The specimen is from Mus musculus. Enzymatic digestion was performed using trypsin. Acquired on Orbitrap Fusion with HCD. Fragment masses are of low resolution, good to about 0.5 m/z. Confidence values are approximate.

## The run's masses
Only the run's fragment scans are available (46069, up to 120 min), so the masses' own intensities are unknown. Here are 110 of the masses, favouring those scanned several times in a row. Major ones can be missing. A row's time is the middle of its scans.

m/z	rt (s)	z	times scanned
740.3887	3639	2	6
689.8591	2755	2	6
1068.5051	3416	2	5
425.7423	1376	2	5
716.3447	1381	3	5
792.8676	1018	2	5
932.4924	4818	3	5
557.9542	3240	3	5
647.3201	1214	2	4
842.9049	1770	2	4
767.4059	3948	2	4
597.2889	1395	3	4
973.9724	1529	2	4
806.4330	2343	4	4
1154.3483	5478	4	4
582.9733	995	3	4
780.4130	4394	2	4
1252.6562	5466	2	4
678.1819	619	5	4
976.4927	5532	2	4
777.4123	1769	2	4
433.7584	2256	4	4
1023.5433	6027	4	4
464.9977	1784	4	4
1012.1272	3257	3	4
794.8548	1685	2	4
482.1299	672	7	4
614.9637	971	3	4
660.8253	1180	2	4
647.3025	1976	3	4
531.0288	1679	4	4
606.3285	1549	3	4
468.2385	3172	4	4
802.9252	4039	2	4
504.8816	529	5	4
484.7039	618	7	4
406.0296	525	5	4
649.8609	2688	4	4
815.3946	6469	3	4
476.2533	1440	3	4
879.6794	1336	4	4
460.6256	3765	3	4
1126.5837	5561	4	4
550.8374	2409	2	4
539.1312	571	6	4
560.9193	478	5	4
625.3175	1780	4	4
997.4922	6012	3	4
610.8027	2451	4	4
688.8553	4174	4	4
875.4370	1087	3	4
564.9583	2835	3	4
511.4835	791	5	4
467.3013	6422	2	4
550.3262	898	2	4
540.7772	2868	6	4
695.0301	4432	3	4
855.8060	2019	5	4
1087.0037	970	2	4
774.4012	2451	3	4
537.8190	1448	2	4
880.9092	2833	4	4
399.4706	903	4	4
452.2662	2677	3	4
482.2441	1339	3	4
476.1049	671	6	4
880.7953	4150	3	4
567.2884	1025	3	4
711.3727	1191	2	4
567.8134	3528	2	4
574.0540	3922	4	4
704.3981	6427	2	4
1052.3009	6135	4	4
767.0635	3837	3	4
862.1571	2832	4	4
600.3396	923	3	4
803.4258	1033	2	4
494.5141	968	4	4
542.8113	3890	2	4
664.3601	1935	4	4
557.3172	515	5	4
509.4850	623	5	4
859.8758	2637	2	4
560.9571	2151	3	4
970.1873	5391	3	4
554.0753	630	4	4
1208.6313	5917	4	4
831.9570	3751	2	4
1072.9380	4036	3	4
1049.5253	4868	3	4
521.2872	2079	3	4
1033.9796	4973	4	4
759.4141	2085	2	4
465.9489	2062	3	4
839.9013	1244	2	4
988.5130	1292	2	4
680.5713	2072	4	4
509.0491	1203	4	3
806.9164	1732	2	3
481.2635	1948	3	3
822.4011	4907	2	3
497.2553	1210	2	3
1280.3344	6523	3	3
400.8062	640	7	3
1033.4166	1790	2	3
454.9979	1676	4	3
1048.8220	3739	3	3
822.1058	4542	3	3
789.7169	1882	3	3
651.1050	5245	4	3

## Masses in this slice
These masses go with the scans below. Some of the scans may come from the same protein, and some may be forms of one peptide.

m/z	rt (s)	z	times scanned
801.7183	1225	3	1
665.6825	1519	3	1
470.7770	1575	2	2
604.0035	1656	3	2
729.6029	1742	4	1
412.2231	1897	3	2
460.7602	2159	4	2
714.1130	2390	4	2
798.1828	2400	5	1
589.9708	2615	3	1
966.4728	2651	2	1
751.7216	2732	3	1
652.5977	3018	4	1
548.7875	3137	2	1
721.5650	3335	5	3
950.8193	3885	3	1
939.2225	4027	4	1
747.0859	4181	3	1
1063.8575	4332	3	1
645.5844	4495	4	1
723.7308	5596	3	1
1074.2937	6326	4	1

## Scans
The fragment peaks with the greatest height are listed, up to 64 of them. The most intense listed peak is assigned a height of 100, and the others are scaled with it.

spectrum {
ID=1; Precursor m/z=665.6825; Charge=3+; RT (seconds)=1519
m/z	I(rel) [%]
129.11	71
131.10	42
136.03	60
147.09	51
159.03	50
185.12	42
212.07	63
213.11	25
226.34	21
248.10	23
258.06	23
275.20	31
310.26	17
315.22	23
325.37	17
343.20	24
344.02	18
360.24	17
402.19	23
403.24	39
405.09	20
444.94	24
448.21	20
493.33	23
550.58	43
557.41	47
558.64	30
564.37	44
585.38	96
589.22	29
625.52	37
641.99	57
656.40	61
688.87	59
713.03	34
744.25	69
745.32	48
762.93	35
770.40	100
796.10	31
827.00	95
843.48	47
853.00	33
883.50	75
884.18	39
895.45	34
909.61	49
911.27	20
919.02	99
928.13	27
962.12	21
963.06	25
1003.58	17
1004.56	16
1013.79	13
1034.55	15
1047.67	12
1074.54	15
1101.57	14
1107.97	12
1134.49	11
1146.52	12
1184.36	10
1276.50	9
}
Peptide call: ASALIDRPAPYFERSSSK, firm
Interpreted peaks:
ion	m/z
y1-H2O	129.11
a2	131.10
Imm-Y	136.03
y1	147.09
b2	159.03
b3-H2O	212.07
a4	315.22
b4	343.20
b9 2+	448.21
y9 2+	550.58
y5	564.37
y12 2+	713.03
y13 2+	770.40
y14 2+	827.00
y15 2+	883.50
b9	895.45
y16 2+	919.02
y8	1003.58

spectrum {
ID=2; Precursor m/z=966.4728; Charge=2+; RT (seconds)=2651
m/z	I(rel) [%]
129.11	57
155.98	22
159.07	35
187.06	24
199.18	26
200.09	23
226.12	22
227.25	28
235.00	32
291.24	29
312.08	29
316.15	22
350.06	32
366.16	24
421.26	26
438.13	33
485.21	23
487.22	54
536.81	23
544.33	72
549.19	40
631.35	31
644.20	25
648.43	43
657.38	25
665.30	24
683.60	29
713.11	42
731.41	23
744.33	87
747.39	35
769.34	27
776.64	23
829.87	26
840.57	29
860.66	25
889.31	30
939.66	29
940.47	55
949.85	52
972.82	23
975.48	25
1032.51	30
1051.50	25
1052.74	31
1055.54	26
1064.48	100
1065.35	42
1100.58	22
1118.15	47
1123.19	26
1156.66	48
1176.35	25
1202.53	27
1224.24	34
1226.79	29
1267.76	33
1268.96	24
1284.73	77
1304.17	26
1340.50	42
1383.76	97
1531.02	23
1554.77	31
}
Peptide call: M[+15.9949]SDAQVQTDPVSIGPVGKS, firm
Interpreted peaks:
ion	m/z
b2	235.00
y3	291.24
b3	350.06
b4	421.26
y5	487.22
y6	544.33
b5	549.19
b6-NH3	631.35
b6	648.43
y7	657.38
y14-H2O 2+	683.60
y8	744.33
y17-H2O 2+	840.57
y10	940.47
b9-NH3	975.48
y11	1055.54
y12	1156.66
y13	1284.73
y14	1383.76

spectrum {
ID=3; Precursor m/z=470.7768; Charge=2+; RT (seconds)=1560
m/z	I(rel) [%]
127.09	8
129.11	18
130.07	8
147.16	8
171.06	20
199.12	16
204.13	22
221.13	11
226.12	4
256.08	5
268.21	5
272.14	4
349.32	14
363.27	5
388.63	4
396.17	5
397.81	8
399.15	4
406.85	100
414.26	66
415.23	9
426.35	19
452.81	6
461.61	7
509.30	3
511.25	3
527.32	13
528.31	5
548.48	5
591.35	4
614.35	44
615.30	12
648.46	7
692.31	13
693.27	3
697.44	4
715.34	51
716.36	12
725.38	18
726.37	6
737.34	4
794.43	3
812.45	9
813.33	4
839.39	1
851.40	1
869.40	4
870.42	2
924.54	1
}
Peptide call: AGPTSLPLGK, firm
Interpreted peaks:
ion	m/z
b2 or y1-H2O	129.11
y1	147.16
y2	204.13
b3	226.12
y7-H2O 2+	349.32
y8 2+	406.85
y4	414.26
y4 13C	415.23
y9-H2O 2+	426.35
y5 or b6	527.32
y6	614.35
y6 13C	615.30
y7-H2O	697.44
y7	715.34
y7 13C	716.36
b8	737.34
y8	812.45
y8 13C	813.33
y9-H2O	851.40
y9	869.40
y9 13C	870.42

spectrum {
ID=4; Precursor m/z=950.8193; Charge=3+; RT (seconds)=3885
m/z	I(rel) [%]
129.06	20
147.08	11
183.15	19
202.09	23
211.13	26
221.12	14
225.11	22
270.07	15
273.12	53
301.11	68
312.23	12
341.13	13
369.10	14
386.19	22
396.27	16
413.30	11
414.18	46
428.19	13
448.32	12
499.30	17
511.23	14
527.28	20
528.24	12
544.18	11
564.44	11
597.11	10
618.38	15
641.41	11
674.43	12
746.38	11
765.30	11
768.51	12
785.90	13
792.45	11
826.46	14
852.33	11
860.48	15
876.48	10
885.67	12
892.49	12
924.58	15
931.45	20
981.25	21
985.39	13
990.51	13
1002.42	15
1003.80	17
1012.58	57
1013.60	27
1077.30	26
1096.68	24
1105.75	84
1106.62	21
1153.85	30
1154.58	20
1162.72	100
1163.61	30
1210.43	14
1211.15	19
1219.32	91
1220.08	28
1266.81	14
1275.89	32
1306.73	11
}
Peptide call: SGGVILNGEGTDTNTQDFLANKGLTSIK, firm
Interpreted peaks:
ion	m/z
y1-H2O	129.06
y1	147.08
b3	202.09
a4	273.12
b4	301.11
a5	386.19
b5-H2O	396.27
b5	414.18
y4	448.32
a6	499.30
b6	527.28
y6	618.38
b7	641.41
y7	746.38
y14 2+	768.51
y8	860.48
y17-H2O 2+	924.58
y9	931.45
b11	985.39
y19 2+	1012.58
y20 2+	1077.30
y21-H2O 2+	1096.68
y21 2+	1105.75
y22 2+	1162.72
y23 2+	1219.32
y24-H2O 2+	1266.81
y24 2+	1275.89
y12	1306.73

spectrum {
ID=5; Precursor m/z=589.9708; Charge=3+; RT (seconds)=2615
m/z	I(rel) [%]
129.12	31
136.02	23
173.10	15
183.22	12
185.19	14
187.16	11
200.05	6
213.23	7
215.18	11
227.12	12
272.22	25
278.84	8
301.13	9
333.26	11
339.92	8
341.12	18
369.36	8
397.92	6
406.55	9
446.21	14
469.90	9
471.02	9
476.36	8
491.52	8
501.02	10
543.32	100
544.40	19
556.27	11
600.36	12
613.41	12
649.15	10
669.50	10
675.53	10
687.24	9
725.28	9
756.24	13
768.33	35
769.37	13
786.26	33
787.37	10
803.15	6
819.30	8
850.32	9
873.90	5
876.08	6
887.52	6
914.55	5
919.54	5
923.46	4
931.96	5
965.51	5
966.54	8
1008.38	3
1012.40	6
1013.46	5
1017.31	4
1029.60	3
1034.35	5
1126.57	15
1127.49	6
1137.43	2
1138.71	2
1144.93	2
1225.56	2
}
Peptide call: AEYHVSVPENVPLGTR, firm
Interpreted peaks:
ion	m/z
Imm-Y	136.02
a2	173.10
y5 2+	272.22
b5 2+	301.13
y3	333.26
y4	446.21
b4	501.02
y5	543.32
y5 13C	544.40
b5	600.36
b11 2+	613.41
b6	687.24
y7	756.24
b7-H2O	768.33
b7-H2O 13C	769.37
b7	786.26
b7 13C	787.37
y9-NH3	965.51
b9	1012.40
b9 13C	1013.46
b10	1126.57
b10 13C	1127.49
b11	1225.56

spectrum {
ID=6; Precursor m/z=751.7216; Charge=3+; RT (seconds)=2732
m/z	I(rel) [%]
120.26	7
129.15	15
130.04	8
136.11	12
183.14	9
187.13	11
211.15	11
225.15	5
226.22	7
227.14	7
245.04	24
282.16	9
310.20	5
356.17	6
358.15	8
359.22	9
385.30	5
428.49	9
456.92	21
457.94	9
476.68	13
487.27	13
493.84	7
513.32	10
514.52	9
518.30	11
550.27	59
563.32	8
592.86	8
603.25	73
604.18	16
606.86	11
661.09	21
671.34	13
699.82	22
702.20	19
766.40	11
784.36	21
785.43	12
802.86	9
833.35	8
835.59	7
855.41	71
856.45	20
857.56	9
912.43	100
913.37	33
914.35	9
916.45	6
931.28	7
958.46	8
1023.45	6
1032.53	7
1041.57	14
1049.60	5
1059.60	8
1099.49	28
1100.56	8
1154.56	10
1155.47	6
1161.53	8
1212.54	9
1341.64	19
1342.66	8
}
Peptide call: LAARQEDAPM[+15.9949]IEPLVPEETK, good
Interpreted peaks:
ion	m/z
y3-H2O	359.22
b8 2+	428.49
y8 2+	456.92
b9 2+	476.68
b10 2+	550.27
y5	603.25
y5 13C	604.18
b11 2+	606.86
b12 2+	671.34
y12 2+	699.82
y6	702.20
b7-H2O	766.40
b7	784.36
b7 13C	785.43
b8	855.41
b8 13C	856.45
y8	912.43
y8 13C	913.37
y9-H2O	1023.45
y9	1041.57
b10	1099.49
b10 13C	1100.56
y10	1154.56
y10 13C	1155.47
b11	1212.54
b12	1341.64
b12 13C	1342.66

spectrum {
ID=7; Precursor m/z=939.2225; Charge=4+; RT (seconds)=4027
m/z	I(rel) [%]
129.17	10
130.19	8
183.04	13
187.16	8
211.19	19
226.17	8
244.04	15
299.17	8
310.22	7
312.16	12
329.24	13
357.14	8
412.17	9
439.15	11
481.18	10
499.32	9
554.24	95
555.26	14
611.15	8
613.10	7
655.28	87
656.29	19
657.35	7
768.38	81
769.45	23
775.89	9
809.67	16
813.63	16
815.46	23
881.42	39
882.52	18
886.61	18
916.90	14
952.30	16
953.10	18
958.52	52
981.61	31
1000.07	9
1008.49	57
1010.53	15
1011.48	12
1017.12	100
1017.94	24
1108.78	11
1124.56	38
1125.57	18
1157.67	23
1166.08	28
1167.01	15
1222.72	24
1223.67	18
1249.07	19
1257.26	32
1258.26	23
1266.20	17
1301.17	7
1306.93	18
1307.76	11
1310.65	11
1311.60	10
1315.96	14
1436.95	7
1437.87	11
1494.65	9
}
Peptide call: QFYHSIQDLSGGSRQQEAPSNLSVNELLTPQGPR, firm
Interpreted peaks:
ion	m/z
y3-NH3	312.16
y3	329.24
b3	439.15
y5	554.24
y5 13C	555.26
y6	655.28
y6 13C	656.29
y7	768.38
y7 13C	769.45
b22 3+	815.46
y8	881.42
y8 13C	882.52
b16 2+	916.90
b26 3+	958.52
b17 2+	981.61
y9	1010.53
y9 13C	1011.48
b18 2+	1017.12
b20 2+	1108.78
y10	1124.56
y10 13C	1125.57
b21 2+	1166.08
b22 2+	1222.72
y11	1223.67
b23-H2O 2+	1257.26
b23 2+	1266.20
y12	1310.65
b24 2+	1315.96
b26 2+	1436.95

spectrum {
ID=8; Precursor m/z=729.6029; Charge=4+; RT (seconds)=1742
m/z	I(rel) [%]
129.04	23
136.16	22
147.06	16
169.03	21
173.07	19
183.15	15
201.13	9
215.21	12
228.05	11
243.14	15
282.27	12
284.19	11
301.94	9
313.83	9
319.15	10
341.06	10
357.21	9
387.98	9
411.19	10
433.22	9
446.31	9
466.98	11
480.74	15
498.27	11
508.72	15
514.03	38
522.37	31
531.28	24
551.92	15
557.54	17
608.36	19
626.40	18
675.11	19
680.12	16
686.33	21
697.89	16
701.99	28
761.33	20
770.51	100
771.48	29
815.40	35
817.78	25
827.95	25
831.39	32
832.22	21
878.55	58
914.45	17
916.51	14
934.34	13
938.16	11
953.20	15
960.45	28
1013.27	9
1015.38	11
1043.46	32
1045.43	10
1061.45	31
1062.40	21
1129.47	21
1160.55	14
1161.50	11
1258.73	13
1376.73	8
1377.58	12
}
Peptide call: LEDRTSEETVTDPALENTVSSAHSAQK, firm
Interpreted peaks:
ion	m/z
y1-H2O	129.04
y1	147.06
a2	215.21
b2	243.14
y4	433.22
b8 2+	480.74
y15 3+	514.03
b9-H2O 2+	522.37
b9 2+	531.28
y13 2+	686.33
y15 2+	770.51
y8	815.40
y16 2+	827.95
b7	831.39
b7 13C	832.22
y17 2+	878.55
y9	914.45
b8	960.45
y10	1015.38
y20 2+ or b9-H2O	1043.46
b9	1061.45
b9 13C	1062.40
y11	1129.47
b10	1160.55
b10 13C	1161.50
y12	1258.73

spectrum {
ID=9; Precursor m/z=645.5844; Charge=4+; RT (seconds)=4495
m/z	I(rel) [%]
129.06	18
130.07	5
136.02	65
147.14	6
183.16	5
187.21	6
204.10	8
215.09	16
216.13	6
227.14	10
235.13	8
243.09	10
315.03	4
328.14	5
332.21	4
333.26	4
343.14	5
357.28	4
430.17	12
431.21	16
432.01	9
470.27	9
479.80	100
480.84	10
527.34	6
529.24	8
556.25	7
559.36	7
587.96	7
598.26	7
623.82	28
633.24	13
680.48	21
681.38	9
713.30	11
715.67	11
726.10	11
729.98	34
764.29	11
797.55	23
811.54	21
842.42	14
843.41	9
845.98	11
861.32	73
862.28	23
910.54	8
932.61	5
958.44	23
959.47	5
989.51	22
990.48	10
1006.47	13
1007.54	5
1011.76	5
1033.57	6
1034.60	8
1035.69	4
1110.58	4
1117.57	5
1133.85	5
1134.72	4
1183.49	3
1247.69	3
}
Peptide call: RLGSLADEFKELVYPPGYNPEGK, firm
Interpreted peaks:
ion	m/z
a1 or y1-H2O	129.06
Imm-Y	136.02
y1	147.14
y2	204.10
y3-H2O	315.03
y3	333.26
b7 2+	357.28
y4	430.17
y8 2+	431.21
y9 2+	479.80
b5	527.34
b10 2+	559.36
b6	598.26
b11 2+	623.82
b12 2+	680.48
b7	713.30
b13 2+	729.98
y7	764.29
b14 2+	811.54
b8	842.42
b8 13C	843.41
y8	861.32
y8 13C	862.28
y9	958.44
y9 13C	959.47
b9	989.51
b9 13C	990.48
b10	1117.57

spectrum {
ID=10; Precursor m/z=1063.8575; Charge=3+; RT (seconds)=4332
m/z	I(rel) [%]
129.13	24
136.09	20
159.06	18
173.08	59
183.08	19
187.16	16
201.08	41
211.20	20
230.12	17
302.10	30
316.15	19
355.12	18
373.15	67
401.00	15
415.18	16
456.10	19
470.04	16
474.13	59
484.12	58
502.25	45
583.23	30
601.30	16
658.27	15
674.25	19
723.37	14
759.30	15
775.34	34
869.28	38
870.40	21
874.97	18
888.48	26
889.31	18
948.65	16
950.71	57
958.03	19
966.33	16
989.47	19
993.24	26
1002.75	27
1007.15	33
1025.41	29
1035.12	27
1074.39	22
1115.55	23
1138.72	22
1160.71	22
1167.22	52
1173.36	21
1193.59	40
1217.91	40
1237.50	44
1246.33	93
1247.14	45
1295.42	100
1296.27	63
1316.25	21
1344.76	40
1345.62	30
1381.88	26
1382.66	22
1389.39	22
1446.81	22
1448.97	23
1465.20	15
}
Peptide call: SLDGEVGTGQYATTKGIS[+79.9663]QTNLITTVTPEK, tentative; alternatively SLDGEVGTGQYAT[+79.9663]TKGISQTNLITTVTPEK, speculative; alternatively SLDGEVGTGQYATT[+79.9663]KGISQTNLITTVTPEK, speculative; alternatively SLDGEVGTGQYATTKGISQT[+79.9663]NLITTVTPEK, speculative
The fragments leave the site open.
Interpreted peaks under the best match:
ion	m/z
y1-H2O	129.13
Imm-Y	136.09
a2	173.08
b2-H2O	183.08
y3 2+ or b4 2+	187.16
b2	201.08
b3	316.15
b4-H2O or y3-H2O	355.12
y3 or b4	373.15
y4	474.13
b5-H2O	484.12
b5	502.25
b6-H2O	583.23
b6	601.30
b7	658.27
y6	674.25
b8	759.30
y7	775.34
y8	888.48
y8 13C	889.31
b20-H3PO4 2+	989.47
y19-H3PO4 2+	993.24
y29 3+	1035.12
y10	1115.55
y21-H3PO4 2+	1138.72
y22-H3PO4 2+	1167.22
y24-H3PO4 2+	1246.33
y24 2+	1295.42
y12 or y25 2+	1344.76

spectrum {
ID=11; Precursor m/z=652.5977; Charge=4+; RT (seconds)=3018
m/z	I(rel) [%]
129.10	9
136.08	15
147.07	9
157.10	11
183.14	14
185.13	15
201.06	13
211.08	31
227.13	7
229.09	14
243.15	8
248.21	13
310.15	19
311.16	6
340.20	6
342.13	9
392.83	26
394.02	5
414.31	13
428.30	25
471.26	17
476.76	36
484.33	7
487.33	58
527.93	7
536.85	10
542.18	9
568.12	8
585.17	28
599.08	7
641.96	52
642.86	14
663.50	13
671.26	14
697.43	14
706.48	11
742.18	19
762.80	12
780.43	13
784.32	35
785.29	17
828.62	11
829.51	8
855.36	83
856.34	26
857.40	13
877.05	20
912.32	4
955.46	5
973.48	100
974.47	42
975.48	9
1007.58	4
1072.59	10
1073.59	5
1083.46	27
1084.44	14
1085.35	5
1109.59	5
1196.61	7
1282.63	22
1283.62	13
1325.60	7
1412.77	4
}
Peptide call: LAARQEDAPMIEPLVPEEKLETK, firm
Interpreted peaks:
ion	m/z
y1	147.07
a2	157.10
b2	185.13
y2	248.21
y5 2+	310.15
b7 2+	392.83
b8 2+ or y11 3+	428.30
y12 3+	471.26
b9 2+	476.76
y8 2+	487.33
y9 2+	536.85
b10 2+	542.18
y15 3+	585.17
b11 2+	599.08
y11 2+	641.96
b12 2+	663.50
y12-H2O 2+	697.43
y12 2+	706.48
y13 2+	762.80
b7	784.32
b7 13C	785.29
y14 2+	828.62
b8	855.36
b8 13C	856.34
y15 2+	877.05
y16 2+	912.32
y8-H2O	955.46
y8	973.48
y8 13C	974.47
y9	1072.59
y9 13C	1073.59
b10	1083.46
b10 13C	1084.44
b11	1196.61
y11	1282.63
y11 13C	1283.62
b12	1325.60

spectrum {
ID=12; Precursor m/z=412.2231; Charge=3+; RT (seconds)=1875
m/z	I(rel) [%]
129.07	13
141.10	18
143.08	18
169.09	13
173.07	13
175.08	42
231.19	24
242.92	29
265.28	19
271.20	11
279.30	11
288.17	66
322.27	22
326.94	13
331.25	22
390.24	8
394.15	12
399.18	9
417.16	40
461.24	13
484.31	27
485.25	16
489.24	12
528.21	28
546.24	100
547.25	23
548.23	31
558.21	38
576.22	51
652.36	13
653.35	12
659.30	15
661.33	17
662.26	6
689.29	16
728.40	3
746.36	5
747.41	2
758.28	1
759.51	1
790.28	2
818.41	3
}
Peptide call: AGRGFSLEELR, firm
Interpreted peaks:
ion	m/z
b2	129.07
b3 2+	143.08
y1	175.08
y2-NH3	271.20
y2	288.17
y3-H2O	399.18
y3	417.16
b5	489.24
y4-H2O	528.21
y4	546.24
y4 13C	547.25
b6-H2O	558.21
b6	576.22
y5	659.30
b7	689.29
y6-H2O	728.40
y6	746.36
y6 13C	747.41
b8	818.41

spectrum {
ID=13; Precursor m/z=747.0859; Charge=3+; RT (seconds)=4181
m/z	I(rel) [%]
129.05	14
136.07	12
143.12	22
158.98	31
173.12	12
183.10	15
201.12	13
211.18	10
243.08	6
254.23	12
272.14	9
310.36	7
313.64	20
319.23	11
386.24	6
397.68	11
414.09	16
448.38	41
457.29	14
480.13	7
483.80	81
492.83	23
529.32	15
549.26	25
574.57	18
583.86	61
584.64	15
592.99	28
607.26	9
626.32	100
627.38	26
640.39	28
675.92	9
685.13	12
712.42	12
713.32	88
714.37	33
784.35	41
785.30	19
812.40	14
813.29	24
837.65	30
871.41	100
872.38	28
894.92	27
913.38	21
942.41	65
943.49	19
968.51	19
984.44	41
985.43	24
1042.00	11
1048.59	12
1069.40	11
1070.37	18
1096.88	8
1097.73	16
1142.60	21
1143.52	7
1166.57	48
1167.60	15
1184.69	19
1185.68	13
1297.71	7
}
Peptide call: RGSIPTSLTALSLASASPPLSGR, firm
Interpreted peaks:
ion	m/z
a1	129.05
y6 2+	313.64
y3	319.23
a4	386.24
b4	414.09
b9 2+	457.29
b10 2+	492.83
y5	529.32
b11 2+	549.26
b12-H2O 2+	583.86
b12 2+	592.99
y6	626.32
y6 13C	627.38
b13-H2O 2+	640.39
b14-H2O 2+	675.92
b14 2+	685.13
y7	713.32
y8	784.35
y8 13C	785.30
b8	812.40
y9	871.41
y9 13C	872.38
b9 or y19 2+	913.38
y10	942.41
y10 13C	943.49
b10	984.44
b10 13C	985.43
y22 2+	1042.00
y12	1142.60
y12 13C	1143.52
b12-H2O	1166.57
b12-H2O 13C	1167.60
b12	1184.69
b12 13C	1185.68
b13	1297.71

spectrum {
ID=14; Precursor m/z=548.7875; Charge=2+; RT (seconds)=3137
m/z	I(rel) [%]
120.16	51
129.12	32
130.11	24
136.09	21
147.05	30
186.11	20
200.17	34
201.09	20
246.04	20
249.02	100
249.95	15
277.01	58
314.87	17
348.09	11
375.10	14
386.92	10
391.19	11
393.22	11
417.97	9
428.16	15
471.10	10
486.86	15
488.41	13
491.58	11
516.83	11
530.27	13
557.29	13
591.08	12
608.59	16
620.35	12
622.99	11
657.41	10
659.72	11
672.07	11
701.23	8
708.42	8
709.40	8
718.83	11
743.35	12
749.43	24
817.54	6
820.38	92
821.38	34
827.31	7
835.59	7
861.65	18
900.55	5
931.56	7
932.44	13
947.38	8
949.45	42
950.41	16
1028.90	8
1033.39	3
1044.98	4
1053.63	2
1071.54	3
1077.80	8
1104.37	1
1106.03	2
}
Peptide call: FEAENLFVK, firm
Interpreted peaks:
ion	m/z
y1-H2O	129.12
y1	147.05
y2	246.04
a2	249.02
b2	277.01
b3	348.09
y3-H2O or y6 2+	375.10
y3	393.22
b5	591.08
y5	620.35
y6	749.43
y7	820.38
y7 13C	821.38
y8-H2O	931.56
b8-H2O or y8-NH3	932.44
y8	949.45

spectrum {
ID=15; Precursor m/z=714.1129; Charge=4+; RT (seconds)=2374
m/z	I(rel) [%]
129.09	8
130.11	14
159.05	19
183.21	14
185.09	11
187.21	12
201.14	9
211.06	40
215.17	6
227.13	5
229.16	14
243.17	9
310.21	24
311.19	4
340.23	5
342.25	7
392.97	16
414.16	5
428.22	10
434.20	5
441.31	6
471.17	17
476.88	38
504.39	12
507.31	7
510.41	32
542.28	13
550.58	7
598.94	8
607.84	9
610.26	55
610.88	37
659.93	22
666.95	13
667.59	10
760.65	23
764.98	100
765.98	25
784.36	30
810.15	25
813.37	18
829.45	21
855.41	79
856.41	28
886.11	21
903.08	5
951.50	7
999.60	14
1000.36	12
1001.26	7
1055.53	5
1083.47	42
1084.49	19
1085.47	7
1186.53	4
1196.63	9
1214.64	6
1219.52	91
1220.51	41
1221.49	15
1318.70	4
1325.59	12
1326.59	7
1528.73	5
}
Compared with scan 6, this peptide measures about 600.28 Da heavier. Shared peaks include that scan's b7, b8, b8 2+ and b9 2+.
Peptide call: LAARQEDAPMIEPLVPEETKQSSGEK, firm
Interpreted peaks:
ion	m/z
y1-H2O	129.09
y1-NH3	130.11
b2	185.09
y4 2+	211.06
b7 2+	392.97
b8 2+	428.22
b9 2+	476.88
y5	507.31
y14 3+	510.41
b10 2+	542.28
b11 2+	598.94
y11 2+	610.26
y12 2+	659.93
y18 3+	666.95
y14 2+	764.98
b7	784.36
y15 2+	829.45
b8	855.41
b8 13C	856.41
y16 2+	886.11
y17 2+	951.50
a10	1055.53
b10	1083.47
b10 13C	1084.49
b11	1196.63
y11	1219.52
y11 13C	1220.51
y12	1318.70
b12	1325.59
b12 13C	1326.59
y14	1528.73

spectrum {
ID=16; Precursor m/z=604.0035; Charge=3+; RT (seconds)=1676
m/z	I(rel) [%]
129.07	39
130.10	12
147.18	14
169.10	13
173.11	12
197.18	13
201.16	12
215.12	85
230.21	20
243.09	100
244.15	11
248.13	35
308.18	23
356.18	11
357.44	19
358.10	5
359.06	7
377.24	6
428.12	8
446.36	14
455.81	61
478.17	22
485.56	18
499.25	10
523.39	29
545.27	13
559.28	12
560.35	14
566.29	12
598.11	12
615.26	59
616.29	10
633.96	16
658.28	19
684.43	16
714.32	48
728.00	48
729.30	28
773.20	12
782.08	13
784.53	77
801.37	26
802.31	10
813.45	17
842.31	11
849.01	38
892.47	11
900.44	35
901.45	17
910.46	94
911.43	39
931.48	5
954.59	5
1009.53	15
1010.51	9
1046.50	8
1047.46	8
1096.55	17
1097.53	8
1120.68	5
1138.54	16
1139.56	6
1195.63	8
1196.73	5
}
Peptide call: LEISTKEVPVVHTETK, firm
Interpreted peaks:
ion	m/z
y1-H2O	129.07
y1	147.18
a2	215.12
b2	243.09
y2	248.13
y5 2+	308.18
b3	356.18
y6 2+	358.10
y3-H2O	359.06
y3	377.24
y8 2+	455.81
y4	478.17
y13 3+	485.56
b9 2+	499.25
y14 3+	523.39
y15 3+	566.29
y5	615.26
y5 13C	616.29
y11 2+	633.96
b12-NH3 2+ or b12-H2O 2+	658.28
y12 2+	684.43
y6	714.32
y13 2+	728.00
b14 2+	782.08
y14 2+	784.53
b7	801.37
b7 13C	802.31
y7	813.45
y15 2+	849.01
y8-H2O	892.47
b8	900.44
b8 13C	901.45
y8	910.46
y8 13C	911.43
y9	1009.53
y9 13C	1010.51
b10	1096.55
b10 13C	1097.53
y10-H2O	1120.68
y10	1138.54
y10 13C	1139.56
b11	1195.63
b11 13C	1196.73

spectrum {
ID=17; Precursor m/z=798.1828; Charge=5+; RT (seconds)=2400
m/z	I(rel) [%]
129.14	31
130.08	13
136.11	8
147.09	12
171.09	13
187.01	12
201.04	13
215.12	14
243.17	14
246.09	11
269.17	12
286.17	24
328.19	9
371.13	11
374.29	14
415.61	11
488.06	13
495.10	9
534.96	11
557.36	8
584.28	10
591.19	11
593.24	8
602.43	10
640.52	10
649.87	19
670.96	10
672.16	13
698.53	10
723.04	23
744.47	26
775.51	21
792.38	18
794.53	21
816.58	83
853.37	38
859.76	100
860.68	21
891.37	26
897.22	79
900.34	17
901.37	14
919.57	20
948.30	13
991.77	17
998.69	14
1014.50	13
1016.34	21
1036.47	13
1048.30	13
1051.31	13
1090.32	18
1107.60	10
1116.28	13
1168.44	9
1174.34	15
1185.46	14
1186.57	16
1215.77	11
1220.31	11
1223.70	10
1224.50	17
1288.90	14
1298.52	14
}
Peptide call: LGAGEEDEVNGNLLETDAEGHSEATKGNLNQQYEKVK, firm
Interpreted peaks:
ion	m/z
y1-H2O	129.14
Imm-Y	136.11
y1	147.09
b2	171.09
y2	246.09
y3	374.29
b6	557.36
b7	672.16
y13 2+	775.51
y6	794.53
y22 3+	816.58
y23 3+	859.76
y24 3+	897.22
b9	900.34
b20-H2O 2+	998.69
b10	1014.50
y18 2+	1016.34
y8	1036.47
y20 2+	1116.28
b12-NH3	1168.44
b12	1185.46
y22 2+ or y33-H2O 3+	1224.50
y23 2+	1288.90
b13	1298.52

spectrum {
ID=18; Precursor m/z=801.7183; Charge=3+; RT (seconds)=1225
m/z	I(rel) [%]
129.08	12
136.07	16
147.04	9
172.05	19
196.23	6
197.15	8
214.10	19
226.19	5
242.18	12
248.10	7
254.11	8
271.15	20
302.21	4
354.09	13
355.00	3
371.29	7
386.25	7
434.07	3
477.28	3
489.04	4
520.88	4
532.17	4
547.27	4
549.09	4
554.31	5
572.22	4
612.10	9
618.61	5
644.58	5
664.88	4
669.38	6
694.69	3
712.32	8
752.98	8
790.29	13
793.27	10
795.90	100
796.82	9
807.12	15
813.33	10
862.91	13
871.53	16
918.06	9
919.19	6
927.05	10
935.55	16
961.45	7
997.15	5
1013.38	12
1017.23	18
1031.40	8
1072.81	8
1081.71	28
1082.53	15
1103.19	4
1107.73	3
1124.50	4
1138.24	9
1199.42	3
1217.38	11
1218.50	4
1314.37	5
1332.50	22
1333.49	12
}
Peptide call: QLEYQQFEDDKLSQRSSSSK, firm
Interpreted peaks:
ion	m/z
y1-H2O	129.08
Imm-Y	136.07
y1	147.04
a2	214.10
b2	242.18
y5 2+	248.10
b3-NH3	354.09
b3-NH3 13C	355.00
b3	371.29
y5-H2O	477.28
y10 2+	554.31
y11 2+	612.10
y12 2+	669.38
b6	790.29
p-H2O 3+	795.90
b13 2+	813.33
y15-NH3 2+ or y15-H2O 2+	862.91
y15 2+	871.53
y16 2+	935.55
y9-H2O	961.45
y17 2+	1017.23
y18 2+	1081.71
y10	1107.73
y19 2+	1138.24

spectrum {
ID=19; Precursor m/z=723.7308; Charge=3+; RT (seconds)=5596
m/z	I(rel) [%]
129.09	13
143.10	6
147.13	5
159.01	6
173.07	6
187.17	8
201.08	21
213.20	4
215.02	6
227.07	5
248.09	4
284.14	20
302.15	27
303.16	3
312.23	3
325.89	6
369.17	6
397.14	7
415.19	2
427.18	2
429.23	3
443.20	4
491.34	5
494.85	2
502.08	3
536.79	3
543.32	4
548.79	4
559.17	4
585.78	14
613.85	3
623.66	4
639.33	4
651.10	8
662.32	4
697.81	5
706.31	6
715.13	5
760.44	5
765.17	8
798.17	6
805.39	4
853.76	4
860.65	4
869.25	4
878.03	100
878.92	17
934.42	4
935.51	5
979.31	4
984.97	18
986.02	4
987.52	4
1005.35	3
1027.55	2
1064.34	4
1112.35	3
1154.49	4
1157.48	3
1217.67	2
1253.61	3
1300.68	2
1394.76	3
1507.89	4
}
Peptide call: AETLPEVEAELSQRIAALTK, good
Interpreted peaks:
ion	m/z
y1-H2O	129.09
y1	147.13
a2	173.07
b2	201.08
y2	248.09
b3-H2O	284.14
b3	302.15
b4-H2O	397.14
b4	415.19
y16 3+	585.78
y14 2+	765.17
y16 2+	878.03
y18 2+	984.97
y9	987.52
y12	1300.68

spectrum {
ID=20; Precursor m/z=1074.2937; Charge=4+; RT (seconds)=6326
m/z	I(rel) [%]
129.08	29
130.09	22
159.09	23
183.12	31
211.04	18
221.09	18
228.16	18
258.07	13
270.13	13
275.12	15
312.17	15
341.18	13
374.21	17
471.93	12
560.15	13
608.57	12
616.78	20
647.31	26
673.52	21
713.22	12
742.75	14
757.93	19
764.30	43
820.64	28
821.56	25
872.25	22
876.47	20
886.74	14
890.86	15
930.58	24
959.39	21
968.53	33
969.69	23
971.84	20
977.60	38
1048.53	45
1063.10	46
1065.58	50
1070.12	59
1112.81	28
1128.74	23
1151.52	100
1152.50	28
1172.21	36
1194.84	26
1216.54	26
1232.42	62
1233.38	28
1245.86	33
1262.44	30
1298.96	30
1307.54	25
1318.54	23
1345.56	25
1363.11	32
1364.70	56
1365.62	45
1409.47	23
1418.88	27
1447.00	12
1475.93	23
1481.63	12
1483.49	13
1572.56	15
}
Peptide call: [-17.0265]-QSSGEKLMDGSEILSLLESARKPTEFIGGVSSTTQSWVQK, firm
Interpreted peaks:
ion	m/z
y1-H2O	129.08
Imm-W	159.09
a3 or y2-NH3	258.07
y2	275.12
y3	374.21
y4	560.15
b12 2+	616.78
y5	647.31
b13 2+	673.52
b7	713.22
y7	876.47
b17 2+	886.74
b25 3+	890.86
b9	959.39
y8	977.60
b30 3+	1048.53
p-H2O 4+	1070.12
y31 3+	1112.81
y10	1151.52
y10 13C	1152.50
b22 2+	1172.21
y33 3+	1194.84
b12 or y34 3+	1232.42
b36 3+	1245.86
y23 2+ or b24-H2O 2+	1262.44
y12	1307.54
y24 2+	1318.54
b13	1345.56
y13	1364.70
y13 13C	1365.62
b26 2+	1409.47
y26 2+	1418.88
b30 2+	1572.56

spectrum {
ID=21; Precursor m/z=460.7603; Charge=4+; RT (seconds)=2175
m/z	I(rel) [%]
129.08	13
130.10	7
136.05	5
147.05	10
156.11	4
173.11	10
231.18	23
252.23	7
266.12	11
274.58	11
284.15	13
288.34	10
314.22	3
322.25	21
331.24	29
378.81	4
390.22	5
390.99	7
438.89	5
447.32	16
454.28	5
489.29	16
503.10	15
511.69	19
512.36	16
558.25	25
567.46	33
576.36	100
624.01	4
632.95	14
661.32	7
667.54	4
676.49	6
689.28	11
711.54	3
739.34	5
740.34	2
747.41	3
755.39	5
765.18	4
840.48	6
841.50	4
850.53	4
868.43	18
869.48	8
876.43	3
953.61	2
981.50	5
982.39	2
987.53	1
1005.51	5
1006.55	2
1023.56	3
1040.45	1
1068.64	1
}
Against scan 12, the neutral mass is about 605.36 Da heavier. The peaks in common include that scan's b2, b5 and b7.
Peptide call: AGRGFSLEELRVAGIHK, firm
Interpreted peaks:
ion	m/z
b2	129.08
y1	147.05
y2-H2O	266.12
y2	284.15
a4	314.22
y7 2+	390.99
y8 2+	447.32
y4	454.28
b5	489.29
y9 2+	511.69
b6-H2O	558.25
y10-H2O 2+	567.46
y10 2+ or b6	576.36
y11-H2O 2+	624.01
y11 2+	632.95
y12-H2O 2+	667.54
y12 2+	676.49
b7	689.28

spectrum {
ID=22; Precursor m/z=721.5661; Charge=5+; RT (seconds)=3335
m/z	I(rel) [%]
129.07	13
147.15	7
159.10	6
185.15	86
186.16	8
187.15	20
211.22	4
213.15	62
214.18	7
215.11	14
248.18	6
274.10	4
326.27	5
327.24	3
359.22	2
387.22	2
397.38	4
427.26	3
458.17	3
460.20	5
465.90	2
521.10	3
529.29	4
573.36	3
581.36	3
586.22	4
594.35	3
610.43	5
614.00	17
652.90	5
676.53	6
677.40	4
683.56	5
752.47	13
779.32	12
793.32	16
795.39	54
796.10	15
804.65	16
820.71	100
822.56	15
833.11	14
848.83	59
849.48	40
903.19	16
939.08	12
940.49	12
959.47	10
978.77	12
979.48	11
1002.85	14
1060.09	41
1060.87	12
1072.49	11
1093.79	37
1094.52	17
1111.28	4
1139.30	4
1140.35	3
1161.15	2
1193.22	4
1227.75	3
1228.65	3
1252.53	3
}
Peptide call: IVITGDADIDHDQALAQAIKEAKEQHPDM[+15.9949]SVTK, firm
Interpreted peaks:
ion	m/z
y1-H2O	129.07
y1	147.15
a2	185.15
b2	213.15
y2	248.18
b3	326.27
y7 2+	397.38
b4	427.26
y8 2+	465.90
y10 2+	594.35
y17 3+	652.90
y18 3+	676.53
y7	793.32
y14 2+	822.56
b24 3+	849.48
y24 3+	903.19
y25 3+	940.49
y17 2+	978.77
y27 3+ or b28-H2O 3+	1002.85
y29 3+	1060.09
y30 3+	1093.79
y21-H2O 2+	1161.15
y22 2+	1227.75

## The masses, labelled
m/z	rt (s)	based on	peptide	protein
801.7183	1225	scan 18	QLEYQQFEDDKLSQRSSSSK	Epb41l3
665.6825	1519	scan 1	ASALIDRPAPYFERSSSK	Epb41l3
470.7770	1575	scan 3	AGPTSLPLGK	Bcas1
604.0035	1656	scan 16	LEISTKEVPVVHTETK	Epb41l3
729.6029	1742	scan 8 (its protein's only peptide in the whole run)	LEDRTSEETVTDPALENTVSSAHSAQK	Bod1l (rests on one peptide)
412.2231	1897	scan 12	AGRGFSLEELR	Rpl13
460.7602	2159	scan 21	AGRGFSLEELRVAGIHK	Rpl13
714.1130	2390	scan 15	LAARQEDAPMIEPLVPEETKQSSGEK	Epb41l3
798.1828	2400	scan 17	LGAGEEDEVNGNLLETDAEGHSEATKGNLNQQYEKVK	Dst
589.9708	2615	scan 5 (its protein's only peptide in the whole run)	AEYHVSVPENVPLGTR	Pcdhga1 (rests on one peptide)
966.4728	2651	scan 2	M[+15.9949]SDAQVQTDPVSIGPVGKS	Bcas1
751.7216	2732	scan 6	LAARQEDAPM[+15.9949]IEPLVPEETK	Epb41l3
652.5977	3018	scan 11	LAARQEDAPMIEPLVPEEKLETK	a variant or close relative of Epb41l3
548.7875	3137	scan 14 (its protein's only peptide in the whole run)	FEAENLFVK	Pcdhga9 (rests on one peptide)
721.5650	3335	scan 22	IVITGDADIDHDQALAQAIKEAKEQHPDM[+15.9949]SVTK	Epb41l3
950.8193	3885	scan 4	SGGVILNGEGTDTNTQDFLANKGLTSIK	Dst
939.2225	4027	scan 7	QFYHSIQDLSGGSRQQEAPSNLSVNELLTPQGPR	Araf
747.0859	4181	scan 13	RGSIPTSLTALSLASASPPLSGR	Ppfia4
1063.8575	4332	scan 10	SLDGEVGTGQYATTKGIS[+79.9663]QTNLITTVTPEK (site uncertain)	a variant or close relative of Epb41l3
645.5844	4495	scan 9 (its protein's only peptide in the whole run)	RLGSLADEFKELVYPPGYNPEGK	Xrcc6 (rests on one peptide)
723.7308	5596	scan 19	AETLPEVEAELSQRIAALTK	Ppfia4
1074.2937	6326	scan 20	[-17.0265]-QSSGEKLMDGSEILSLLESARKPTEFIGGVSSTTQSWVQK	Epb41l3

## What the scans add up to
- Scans 1, 6, 10, 11, 15, 16, 18, 20 and 22: 9 peptides of Band 4.1-like protein 3 (Epb41l3, Q9WV92) or of its close relatives.
- Scans 2 and 3: 2 peptides of Breast carcinoma-amplified sequence 1 homolog (Bcas1, Q80YN3). These scans cover residues 410-419 and 614-632 of its 633 residues.
- Scans 4 and 17: 2 peptides of Dystonin (Dst, Q91ZU6). These scans cover residues 3744-3780 and 4388-4415 of its 7393 residues.
- Scans 12 and 21: 2 peptides of Large ribosomal subunit protein eL13 (Rpl13, P47963). These scans cover residues 72-88 of its 211 residues.
- Scans 13 and 19: 2 peptides of Liprin-alpha 4 (Ppfia4, B8QI36). These scans cover residues 361-380 and 625-647 of its 1187 residues.